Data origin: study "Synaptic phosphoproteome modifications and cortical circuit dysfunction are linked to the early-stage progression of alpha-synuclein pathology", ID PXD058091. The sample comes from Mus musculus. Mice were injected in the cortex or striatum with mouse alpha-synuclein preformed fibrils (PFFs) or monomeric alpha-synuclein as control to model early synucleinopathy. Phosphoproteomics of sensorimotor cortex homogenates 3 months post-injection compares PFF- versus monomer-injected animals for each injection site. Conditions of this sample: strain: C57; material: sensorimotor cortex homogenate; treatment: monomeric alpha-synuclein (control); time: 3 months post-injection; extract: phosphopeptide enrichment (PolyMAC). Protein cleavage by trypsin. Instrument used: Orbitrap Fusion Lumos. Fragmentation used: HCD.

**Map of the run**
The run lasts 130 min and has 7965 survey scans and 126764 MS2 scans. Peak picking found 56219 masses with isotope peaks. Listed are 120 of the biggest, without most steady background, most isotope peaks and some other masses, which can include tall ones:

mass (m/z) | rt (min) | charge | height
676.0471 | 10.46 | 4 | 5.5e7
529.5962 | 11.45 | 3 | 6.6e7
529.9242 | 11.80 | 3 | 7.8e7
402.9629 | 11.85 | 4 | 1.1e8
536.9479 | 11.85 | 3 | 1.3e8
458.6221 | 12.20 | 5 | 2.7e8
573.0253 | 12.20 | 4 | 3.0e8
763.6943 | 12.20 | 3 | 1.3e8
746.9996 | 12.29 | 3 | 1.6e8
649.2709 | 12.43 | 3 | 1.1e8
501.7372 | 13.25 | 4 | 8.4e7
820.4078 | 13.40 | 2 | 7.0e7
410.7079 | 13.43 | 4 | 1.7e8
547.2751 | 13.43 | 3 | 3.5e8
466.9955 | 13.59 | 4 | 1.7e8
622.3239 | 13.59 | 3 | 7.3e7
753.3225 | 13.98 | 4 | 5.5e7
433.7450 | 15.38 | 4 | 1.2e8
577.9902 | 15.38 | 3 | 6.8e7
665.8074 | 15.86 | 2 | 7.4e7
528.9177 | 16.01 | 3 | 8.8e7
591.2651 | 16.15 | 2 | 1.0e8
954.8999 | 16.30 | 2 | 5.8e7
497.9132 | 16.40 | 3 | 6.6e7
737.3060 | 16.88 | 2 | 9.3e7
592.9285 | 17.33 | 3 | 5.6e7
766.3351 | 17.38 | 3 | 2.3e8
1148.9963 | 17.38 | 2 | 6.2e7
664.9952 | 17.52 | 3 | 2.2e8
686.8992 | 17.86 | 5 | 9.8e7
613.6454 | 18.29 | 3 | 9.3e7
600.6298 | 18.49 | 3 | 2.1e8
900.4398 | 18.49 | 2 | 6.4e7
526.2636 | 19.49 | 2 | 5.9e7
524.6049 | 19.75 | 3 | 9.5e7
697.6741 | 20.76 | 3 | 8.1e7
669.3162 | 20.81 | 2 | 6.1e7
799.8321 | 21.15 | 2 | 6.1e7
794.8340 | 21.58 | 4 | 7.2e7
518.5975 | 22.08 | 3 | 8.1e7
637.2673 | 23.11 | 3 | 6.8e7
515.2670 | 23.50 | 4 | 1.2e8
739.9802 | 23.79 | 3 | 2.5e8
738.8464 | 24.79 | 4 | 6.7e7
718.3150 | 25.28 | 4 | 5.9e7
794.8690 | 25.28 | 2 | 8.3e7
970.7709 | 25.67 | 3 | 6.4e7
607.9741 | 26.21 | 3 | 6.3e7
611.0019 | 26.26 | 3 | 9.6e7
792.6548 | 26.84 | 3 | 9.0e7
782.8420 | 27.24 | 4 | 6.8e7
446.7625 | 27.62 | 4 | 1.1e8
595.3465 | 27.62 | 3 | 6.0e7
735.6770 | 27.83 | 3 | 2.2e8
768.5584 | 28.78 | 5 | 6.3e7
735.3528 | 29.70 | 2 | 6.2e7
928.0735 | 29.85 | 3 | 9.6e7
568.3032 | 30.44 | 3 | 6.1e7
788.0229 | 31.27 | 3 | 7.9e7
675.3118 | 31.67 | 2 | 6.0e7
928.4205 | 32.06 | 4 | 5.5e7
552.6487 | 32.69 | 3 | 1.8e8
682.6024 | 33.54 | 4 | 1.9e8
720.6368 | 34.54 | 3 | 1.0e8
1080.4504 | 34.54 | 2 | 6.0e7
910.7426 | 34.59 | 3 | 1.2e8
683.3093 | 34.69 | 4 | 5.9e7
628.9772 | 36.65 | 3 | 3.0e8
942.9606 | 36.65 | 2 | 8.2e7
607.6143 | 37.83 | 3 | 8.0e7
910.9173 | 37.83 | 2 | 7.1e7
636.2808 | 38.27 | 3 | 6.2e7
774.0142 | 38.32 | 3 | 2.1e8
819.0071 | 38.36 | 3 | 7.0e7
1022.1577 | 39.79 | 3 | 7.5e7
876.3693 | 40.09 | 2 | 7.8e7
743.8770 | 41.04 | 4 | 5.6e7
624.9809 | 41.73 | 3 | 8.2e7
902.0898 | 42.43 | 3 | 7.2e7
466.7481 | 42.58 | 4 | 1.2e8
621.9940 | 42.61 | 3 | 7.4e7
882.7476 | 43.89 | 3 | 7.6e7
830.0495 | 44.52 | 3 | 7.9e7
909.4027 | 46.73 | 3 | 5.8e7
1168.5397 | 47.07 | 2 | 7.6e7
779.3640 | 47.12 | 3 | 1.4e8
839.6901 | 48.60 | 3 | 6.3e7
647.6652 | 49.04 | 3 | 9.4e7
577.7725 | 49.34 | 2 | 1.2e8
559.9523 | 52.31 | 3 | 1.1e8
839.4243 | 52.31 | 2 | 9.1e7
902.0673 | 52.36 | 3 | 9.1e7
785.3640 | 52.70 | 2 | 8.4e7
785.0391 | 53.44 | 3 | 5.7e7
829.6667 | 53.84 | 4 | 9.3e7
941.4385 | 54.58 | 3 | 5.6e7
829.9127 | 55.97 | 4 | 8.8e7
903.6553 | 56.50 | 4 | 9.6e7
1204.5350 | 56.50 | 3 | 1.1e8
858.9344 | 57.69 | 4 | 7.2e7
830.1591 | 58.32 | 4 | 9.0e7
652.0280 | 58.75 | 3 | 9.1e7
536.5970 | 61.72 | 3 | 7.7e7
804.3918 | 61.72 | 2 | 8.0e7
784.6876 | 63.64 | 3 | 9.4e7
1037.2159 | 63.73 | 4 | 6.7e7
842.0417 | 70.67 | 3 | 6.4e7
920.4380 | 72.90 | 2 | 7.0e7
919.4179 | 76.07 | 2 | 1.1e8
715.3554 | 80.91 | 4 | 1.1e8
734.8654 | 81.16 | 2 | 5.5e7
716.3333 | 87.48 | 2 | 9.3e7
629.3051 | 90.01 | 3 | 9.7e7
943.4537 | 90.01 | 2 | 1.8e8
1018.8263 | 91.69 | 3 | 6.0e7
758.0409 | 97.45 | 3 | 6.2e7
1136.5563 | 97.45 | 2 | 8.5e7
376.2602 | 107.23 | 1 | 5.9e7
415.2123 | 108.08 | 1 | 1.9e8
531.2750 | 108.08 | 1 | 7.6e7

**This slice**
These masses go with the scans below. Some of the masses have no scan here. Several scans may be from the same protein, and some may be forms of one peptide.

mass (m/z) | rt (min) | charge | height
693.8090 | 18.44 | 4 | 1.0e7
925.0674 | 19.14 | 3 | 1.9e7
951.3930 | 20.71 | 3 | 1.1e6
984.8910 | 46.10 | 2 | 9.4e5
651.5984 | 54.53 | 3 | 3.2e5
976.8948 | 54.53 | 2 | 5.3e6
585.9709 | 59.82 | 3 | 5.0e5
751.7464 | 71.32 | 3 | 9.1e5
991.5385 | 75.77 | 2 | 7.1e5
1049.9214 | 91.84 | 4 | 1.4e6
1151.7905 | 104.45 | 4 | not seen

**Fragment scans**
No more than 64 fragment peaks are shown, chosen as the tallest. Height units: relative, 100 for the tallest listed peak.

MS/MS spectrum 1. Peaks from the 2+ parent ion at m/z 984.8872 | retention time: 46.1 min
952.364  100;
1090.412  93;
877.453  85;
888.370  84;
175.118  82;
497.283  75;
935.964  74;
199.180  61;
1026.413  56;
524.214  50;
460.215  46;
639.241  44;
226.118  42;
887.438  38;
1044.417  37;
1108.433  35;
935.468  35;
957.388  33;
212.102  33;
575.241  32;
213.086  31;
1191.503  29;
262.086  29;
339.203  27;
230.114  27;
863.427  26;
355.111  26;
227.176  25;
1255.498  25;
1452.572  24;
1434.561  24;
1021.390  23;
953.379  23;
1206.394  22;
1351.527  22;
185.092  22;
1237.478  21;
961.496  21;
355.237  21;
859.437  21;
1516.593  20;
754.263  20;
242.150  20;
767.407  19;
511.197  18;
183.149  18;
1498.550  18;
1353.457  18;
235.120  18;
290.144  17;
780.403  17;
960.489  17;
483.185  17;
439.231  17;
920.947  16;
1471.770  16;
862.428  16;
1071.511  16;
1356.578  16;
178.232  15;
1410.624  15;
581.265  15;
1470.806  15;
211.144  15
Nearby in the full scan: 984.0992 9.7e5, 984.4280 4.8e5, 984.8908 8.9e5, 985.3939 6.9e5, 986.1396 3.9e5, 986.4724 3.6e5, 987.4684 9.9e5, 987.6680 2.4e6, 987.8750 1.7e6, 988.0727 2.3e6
Possible sequences:
1. LLQTC[+57.0215]FSS[+79.9663]PTDDSM[+15.9949]DR (prob. 90%)
From: Hsp70-binding protein 1 (Hspbp1, Q99P31)
Peak labels: 175.118: y1 | 199.180: a2 | 227.176: b2 | 290.144: y2 | 355.237: b3 | 460.215: y4-CH4SO | 511.197: y9-H3PO4^2 | 524.214: y4 | 575.241: y5-CH4SO | 639.241: y5 | 754.263: y6 | 888.370: y8-CH4SO | 952.364: y8 | 1021.390: y9-H3PO4 | 1108.433: y10-H3PO4 | 1206.394: y10 | 1255.498: y11-H3PO4 | 1353.457: y11

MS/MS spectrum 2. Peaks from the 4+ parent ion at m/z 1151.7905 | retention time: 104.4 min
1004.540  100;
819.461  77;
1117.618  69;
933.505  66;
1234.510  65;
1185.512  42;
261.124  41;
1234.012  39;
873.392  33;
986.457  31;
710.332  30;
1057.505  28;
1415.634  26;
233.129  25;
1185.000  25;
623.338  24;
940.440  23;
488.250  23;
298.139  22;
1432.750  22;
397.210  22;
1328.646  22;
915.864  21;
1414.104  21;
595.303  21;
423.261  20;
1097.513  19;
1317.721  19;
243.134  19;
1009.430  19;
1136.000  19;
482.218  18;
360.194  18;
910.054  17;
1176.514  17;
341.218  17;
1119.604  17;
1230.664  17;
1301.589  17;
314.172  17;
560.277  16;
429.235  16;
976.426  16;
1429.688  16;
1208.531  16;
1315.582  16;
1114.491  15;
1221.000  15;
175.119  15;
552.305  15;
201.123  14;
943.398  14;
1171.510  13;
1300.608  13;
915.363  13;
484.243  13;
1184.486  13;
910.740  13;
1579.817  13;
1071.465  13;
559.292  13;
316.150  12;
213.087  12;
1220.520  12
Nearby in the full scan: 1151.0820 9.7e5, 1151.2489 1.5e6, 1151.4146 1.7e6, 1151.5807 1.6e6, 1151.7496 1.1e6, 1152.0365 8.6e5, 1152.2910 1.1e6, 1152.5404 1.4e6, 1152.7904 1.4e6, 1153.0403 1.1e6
Possible sequences:
1. VSDTVVEPYNAVLSIHQLIENTDAC[+57.0215]FC[+57.0215]IDNEALYDIC[+57.0215]FR (prob. 60%)
2. another sequence or form (prob. 40%)
From: Tubulin beta-1 chain (Tubb1, A2AQ07), if the peptide is right
Peak labels: 175.119: y1 | 482.218: y3 | 484.243: b5-H2O | 595.303: y4 | 710.332: y5 | 873.392: y6 | 986.457: y7 | 1057.505: y8 | 1300.608: y10 | 1415.634: y11

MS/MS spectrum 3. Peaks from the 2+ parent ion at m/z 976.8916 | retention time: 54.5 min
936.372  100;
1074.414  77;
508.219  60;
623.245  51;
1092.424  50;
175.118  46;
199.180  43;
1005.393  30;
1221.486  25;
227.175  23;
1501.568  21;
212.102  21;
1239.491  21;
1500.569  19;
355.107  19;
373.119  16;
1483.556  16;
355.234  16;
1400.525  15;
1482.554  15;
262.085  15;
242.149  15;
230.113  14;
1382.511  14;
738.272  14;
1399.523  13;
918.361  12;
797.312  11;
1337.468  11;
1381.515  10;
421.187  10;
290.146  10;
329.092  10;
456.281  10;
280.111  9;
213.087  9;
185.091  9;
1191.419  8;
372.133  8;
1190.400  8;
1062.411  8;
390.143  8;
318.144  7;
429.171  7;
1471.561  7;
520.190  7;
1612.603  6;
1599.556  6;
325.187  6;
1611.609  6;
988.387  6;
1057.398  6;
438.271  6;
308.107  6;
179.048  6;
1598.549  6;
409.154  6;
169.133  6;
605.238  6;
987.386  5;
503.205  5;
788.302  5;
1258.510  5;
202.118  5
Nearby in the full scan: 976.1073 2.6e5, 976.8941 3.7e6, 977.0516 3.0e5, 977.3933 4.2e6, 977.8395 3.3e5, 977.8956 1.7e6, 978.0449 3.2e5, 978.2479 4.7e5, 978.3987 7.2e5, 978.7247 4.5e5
Against scan 1, this peptide measures about 15.99 Da lighter. Shared peaks include scan 1's b2, b3, y1 and y2. Moved by the same mass: that scan's y4 to 508.219, y5 to 623.245, y6 to 738.272, y8 to 936.372, y10 to 1190.400.
Possible sequences:
1. LLQTC[+57.0215]FSS[+79.9663]PTDDSMDR (prob. 99%)
From: Hsp70-binding protein 1 (Hspbp1, Q99P31)
Peak labels: 175.118: y1 | 199.180: a2 | 202.118: internal QT-CO | 212.102: internal QT-H2O | 227.175: b2 | 230.113: internal QT | 242.149: internal LQ | 262.085: internal TC[+57.0215] | 280.111: internal C[+57.0215]F-CO | 290.146: y2 | 308.107: internal C[+57.0215]F | 355.234: b3 | 372.133: internal QTC[+57.0215]-H2O | 390.143: internal QTC[+57.0215] | 409.154: internal TC[+57.0215]F | 421.187: y3 | 438.271: b4-H2O | 456.281: b4 | 503.205: y9-H3PO4^2 | 508.219: y4 | 605.238: y5-H2O | 623.245: y5 | 738.272: y6 | 918.361: y8-H2O | 936.372: y8 | 1005.393: y9-H3PO4 | 1092.424: y10-H3PO4 | 1190.400: y10 | 1239.491: y11-H3PO4 | 1337.468: y11 | 1399.523: y12-H3PO4 | 1400.525: y12-H3PO4+i | 1500.569: y13-H3PO4 | 1501.568: y13-H3PO4+i | 1598.549: y13 | 1599.556: y13+i

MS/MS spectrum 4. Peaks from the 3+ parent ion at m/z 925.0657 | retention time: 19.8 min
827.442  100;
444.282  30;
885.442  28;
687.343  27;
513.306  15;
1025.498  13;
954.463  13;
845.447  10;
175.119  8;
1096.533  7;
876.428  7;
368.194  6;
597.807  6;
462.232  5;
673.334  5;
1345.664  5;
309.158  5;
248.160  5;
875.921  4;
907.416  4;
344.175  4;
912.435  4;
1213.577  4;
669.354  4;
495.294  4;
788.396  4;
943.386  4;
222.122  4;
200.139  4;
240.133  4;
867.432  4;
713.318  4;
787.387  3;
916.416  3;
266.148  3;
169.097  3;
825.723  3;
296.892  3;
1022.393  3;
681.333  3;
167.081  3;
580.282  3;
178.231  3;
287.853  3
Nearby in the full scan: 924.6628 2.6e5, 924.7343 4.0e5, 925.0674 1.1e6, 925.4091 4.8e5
Possible sequences:
1. AKPAAQSEEETATS[+79.9663]PAAS[+79.9663]PTPQSAER selected as M+1 (prob. 75%)
2. AKPAAQSEEETAT[+79.9663]SPAAS[+79.9663]PTPQSAER selected as M+1 (prob. 10%)
3. another sequence or form (prob. 15%)
From: Eukaryotic translation initiation factor 3 subunit B (Eif3b, Q8JZQ9)
Peak labels (first sequence): 175.119: y1 | 200.139: b2 | 240.133: internal PAA | 344.175: y6^2 | 368.194: internal PAAQ | 462.232: y4 | 687.343: y6 | 788.396: y7 | 867.432: y8-H2O | 885.442: y8 | 912.435: b9 | 954.463: y9-H3PO4 | 1025.498: y10-H3PO4 | 1096.533: y11-H3PO4 | 1213.577: b12

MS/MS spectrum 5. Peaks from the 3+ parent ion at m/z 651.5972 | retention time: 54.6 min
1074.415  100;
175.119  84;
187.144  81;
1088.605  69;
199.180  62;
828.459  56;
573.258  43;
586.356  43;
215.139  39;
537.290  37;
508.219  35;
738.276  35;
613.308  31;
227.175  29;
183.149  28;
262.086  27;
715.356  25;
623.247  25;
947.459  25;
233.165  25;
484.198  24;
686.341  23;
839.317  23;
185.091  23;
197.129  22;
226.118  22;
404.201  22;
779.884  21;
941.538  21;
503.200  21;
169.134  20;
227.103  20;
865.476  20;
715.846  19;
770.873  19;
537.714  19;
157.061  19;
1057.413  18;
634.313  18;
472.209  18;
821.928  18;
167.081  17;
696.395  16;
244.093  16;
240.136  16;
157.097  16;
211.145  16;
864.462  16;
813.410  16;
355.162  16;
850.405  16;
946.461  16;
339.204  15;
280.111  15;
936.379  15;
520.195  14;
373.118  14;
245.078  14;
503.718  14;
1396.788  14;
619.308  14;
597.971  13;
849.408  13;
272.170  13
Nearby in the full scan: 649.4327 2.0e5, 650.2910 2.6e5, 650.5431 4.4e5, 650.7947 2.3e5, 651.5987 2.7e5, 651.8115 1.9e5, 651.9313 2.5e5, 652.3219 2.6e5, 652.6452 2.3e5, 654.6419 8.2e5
The same neutral mass as scan 3, in a different charge state and at about the same time. The peaks in common include scan 3's b2, y1, y4, y5, y6 and y8.
Possible sequences:
1. LLQTC[+57.0215]FSS[+79.9663]PTDDSMDR (prob. 95%)
From: Hsp70-binding protein 1 (Hspbp1, Q99P31)
Peak labels: 175.119: y1 | 199.180: a2 | 227.175: b2 | 503.200: y9-H3PO4^2 | 508.219: y4 | 623.247: y5 | 738.276: y6 | 839.317: y7 | 850.405: b7 | 936.379: y8

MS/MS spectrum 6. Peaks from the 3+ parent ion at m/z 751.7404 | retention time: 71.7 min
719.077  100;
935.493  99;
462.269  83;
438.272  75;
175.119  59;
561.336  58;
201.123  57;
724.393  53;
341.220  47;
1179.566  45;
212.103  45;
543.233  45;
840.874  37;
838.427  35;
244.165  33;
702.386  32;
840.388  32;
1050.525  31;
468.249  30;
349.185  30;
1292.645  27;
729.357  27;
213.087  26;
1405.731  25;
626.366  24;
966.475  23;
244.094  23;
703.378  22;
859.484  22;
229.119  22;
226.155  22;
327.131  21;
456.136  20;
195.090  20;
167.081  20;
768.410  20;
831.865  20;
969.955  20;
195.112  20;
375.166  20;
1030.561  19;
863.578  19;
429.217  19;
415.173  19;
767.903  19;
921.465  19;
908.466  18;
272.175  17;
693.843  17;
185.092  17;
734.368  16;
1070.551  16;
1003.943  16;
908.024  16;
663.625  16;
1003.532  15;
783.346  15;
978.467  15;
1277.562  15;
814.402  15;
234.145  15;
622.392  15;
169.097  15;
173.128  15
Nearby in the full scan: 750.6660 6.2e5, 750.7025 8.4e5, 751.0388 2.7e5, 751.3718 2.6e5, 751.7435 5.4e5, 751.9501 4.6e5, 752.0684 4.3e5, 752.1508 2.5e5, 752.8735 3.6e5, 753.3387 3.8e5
Possible sequences:
1. DIIRQPS[+79.9663]EEEIIKLAPPPK (prob. 99%)
From: Astrocytic phosphoprotein PEA-15 (Pea15, Q62048)
Peak labels: 201.123: a2 | 226.155: y2-H2O | 229.119: b2 | 244.165: y2 | 341.220: y3 | 438.272: y4 | 622.392: y6 | 626.366: b5 | 703.378: b12-H3PO4^2 | 719.077: prec-H3PO4^3 | 859.484: b15-H3PO4^2 | 863.578: y8 | 908.466: b15^2 | 921.465: b8-H3PO4 | 1050.525: b9-H3PO4 | 1179.566: b10-H3PO4 | 1277.562: b10 | 1292.645: b11-H3PO4 | 1405.731: b12-H3PO4

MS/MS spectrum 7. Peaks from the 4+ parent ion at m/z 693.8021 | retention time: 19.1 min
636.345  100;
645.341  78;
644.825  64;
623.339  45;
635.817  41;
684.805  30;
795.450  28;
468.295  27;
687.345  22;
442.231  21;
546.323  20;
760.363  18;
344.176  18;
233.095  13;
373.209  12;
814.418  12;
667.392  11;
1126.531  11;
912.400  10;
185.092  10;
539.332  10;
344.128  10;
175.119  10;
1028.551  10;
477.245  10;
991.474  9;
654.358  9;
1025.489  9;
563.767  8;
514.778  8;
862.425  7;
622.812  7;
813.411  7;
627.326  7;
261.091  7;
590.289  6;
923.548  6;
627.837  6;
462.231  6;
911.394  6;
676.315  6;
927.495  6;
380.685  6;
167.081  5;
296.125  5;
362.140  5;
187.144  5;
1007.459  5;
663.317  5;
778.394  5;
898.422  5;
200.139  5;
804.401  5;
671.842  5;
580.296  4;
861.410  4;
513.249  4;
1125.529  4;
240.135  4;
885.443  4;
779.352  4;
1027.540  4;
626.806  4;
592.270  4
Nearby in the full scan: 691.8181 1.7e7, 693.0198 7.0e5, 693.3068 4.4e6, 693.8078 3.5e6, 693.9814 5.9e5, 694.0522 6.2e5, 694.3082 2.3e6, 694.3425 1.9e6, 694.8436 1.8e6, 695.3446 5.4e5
Possible sequences:
1. AKPAAQSEEETATS[+79.9663]PAAS[+79.9663]PTPQSAER (prob. 50%)
2. AKPAAQSEEET[+79.9663]ATSPAAS[+79.9663]PTPQSAER (prob. 10%)
3. AKPAAQSEEETAT[+79.9663]SPAAS[+79.9663]PTPQSAER (prob. 10%)
4. AKPAAQSEEET[+79.9663]ATS[+79.9663]PAASPTPQSAER (prob. 5%)
5. another sequence or form (prob. 25%)
From: Eukaryotic translation initiation factor 3 subunit B (Eif3b, Q8JZQ9), if the peptide is right
Peak labels (first sequence): 175.119: y1 | 200.139: b2 | 240.135: internal PAA | 344.176: y6^2 | 462.231: y4 | 513.249: y10-H3PO4^2 | 590.289: y5 | 636.345: b7-H2O | 654.358: b7 | 687.345: y6 | 885.443: y8

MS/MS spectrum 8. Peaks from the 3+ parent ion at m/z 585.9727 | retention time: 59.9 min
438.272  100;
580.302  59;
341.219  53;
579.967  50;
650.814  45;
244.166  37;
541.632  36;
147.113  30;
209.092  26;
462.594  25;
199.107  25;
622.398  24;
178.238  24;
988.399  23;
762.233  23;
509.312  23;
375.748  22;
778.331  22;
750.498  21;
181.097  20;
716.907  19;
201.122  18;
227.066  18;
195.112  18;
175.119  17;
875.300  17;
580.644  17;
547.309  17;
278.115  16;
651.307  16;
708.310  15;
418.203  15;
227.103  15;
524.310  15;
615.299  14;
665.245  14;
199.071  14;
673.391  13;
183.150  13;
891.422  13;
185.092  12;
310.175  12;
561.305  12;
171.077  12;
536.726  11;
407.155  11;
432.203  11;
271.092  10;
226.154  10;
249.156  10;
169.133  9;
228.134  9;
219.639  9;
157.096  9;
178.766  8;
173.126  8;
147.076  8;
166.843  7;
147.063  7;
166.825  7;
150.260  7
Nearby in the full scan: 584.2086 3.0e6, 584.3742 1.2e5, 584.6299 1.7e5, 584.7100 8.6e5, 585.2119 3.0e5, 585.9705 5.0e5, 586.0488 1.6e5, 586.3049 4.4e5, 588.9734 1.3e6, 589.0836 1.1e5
Compared with scan 6, the neutral mass is about 497.30 Da lighter. Recurring here: that scan's y2, y3, y4 and y6.
Possible sequences:
1. QPS[+79.9663]EEEIIKLAPPPK (prob. 99%)
From: Astrocytic phosphoprotein PEA-15 (Pea15, Q62048)
Peak labels: 147.113: y1 | 195.112: internal PP | 209.092: b2-NH3 | 219.639: y4^2 | 226.154: y2-H2O | 244.166: y2 | 341.219: y3 | 375.748: y7^2 | 438.272: y4 | 509.312: y5 | 579.967: prec-H2O^3 | 580.302: prec-H2O^3+i | 615.299: b10-H2O^2 | 622.398: y6 | 650.814: b11-H2O^2 | 651.307: b11-NH3^2 | 673.391: y12-H2O^2 | 716.907: y13-H3PO4^2 | 762.233: b6-H2O | 988.399: b8-H2O

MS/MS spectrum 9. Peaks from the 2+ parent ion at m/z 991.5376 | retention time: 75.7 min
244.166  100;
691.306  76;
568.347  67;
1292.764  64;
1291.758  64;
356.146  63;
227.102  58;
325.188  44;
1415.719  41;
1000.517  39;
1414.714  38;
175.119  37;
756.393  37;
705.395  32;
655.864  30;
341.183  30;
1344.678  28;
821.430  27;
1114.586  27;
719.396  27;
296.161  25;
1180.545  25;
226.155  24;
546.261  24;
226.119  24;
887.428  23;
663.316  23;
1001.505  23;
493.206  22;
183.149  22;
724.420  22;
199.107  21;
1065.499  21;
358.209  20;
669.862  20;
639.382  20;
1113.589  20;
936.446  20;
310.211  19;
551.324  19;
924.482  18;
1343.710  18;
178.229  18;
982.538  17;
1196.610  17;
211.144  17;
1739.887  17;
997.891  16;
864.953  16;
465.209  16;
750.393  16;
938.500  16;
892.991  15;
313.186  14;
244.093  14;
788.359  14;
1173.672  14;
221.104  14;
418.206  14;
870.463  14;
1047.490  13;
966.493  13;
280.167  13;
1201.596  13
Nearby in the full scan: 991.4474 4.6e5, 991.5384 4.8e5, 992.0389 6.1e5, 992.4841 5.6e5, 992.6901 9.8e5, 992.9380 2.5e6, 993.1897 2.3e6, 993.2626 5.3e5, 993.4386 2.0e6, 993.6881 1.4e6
Possible sequences: unknown

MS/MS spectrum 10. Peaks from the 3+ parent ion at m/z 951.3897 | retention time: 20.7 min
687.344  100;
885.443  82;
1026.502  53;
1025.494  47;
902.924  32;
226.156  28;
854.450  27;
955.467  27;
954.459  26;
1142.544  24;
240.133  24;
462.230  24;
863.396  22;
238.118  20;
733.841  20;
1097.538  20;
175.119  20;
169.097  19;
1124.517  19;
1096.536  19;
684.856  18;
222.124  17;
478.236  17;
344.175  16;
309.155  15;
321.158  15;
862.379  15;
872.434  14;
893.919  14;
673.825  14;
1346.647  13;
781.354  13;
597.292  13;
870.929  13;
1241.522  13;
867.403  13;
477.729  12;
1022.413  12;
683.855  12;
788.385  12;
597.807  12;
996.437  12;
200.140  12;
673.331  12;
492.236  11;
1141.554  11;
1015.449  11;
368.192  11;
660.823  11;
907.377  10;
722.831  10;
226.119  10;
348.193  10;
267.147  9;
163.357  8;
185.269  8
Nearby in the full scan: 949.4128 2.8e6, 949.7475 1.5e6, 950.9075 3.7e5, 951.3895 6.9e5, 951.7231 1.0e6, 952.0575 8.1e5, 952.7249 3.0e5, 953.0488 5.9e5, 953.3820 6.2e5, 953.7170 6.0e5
Possible sequences:
1. AKPAAQSEEETAT[+79.9663]S[+79.9663]PAAS[+79.9663]PTPQSAER (prob. 45%)
2. AKPAAQS[+79.9663]EEETATS[+79.9663]PAAS[+79.9663]PTPQSAER (prob. 20%)
3. AKPAAQSEEET[+79.9663]ATS[+79.9663]PAAS[+79.9663]PTPQSAER (prob. 10%)
4. AKPAAQS[+79.9663]EEETAT[+79.9663]SPAAS[+79.9663]PTPQSAER (prob. 5%)
5. another sequence or form (prob. 20%)
From: Eukaryotic translation initiation factor 3 subunit B (Eif3b, Q8JZQ9)
Peak labels (first sequence): 175.119: y1 | 200.140: b2 | 240.133: internal PAA | 344.175: y6^2 | 368.192: internal PAAQ | 462.230: y4 | 687.344: y6 | 788.385: y7 | 885.443: y8 | 954.459: y9-H3PO4 | 955.467: y9-H3PO4+i | 1025.494: y10-H3PO4 | 1026.502: y10-H3PO4+i | 1096.536: y11-H3PO4 | 1097.538: y11-H3PO4+i | 1124.517: b11-H2O | 1142.544: b11

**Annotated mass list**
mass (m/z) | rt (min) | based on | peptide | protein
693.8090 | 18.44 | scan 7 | AKPAAQSEEETATS[+79.9663]PAAS[+79.9663]PTPQSAER (uncertain) | Eif3b, if the peptide is right
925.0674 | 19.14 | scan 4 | AKPAAQSEEETATS[+79.9663]PAAS[+79.9663]PTPQSAER selected as M+1 (site uncertain) | Eif3b
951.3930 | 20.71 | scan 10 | AKPAAQSEEETAT[+79.9663]S[+79.9663]PAAS[+79.9663]PTPQSAER (site uncertain) | Eif3b
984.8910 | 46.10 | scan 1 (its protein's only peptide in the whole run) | LLQTC[+57.0215]FSS[+79.9663]PTDDSM[+15.9949]DR | Hspbp1 (rests on one peptide)
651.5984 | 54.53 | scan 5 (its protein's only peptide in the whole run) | LLQTC[+57.0215]FSS[+79.9663]PTDDSMDR | Hspbp1 (rests on one peptide)
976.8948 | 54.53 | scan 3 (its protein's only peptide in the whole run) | LLQTC[+57.0215]FSS[+79.9663]PTDDSMDR | Hspbp1 (rests on one peptide)
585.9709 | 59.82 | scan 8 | QPS[+79.9663]EEEIIKLAPPPK | Pea15
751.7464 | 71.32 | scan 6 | DIIRQPS[+79.9663]EEEIIKLAPPPK | Pea15
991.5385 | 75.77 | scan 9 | unassigned | -
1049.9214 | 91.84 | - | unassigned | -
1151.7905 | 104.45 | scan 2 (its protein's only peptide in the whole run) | VSDTVVEPYNAVLSIHQLIENTDAC[+57.0215]FC[+57.0215]IDNEALYDIC[+57.0215]FR (uncertain) | Tubb1, if the peptide is right (rests on one peptide)

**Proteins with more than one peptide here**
- Scans 6 and 8: 2 peptides of Astrocytic phosphoprotein PEA-15 (Pea15, Q62048). These scans cover residues 110-128 of its 130 residues.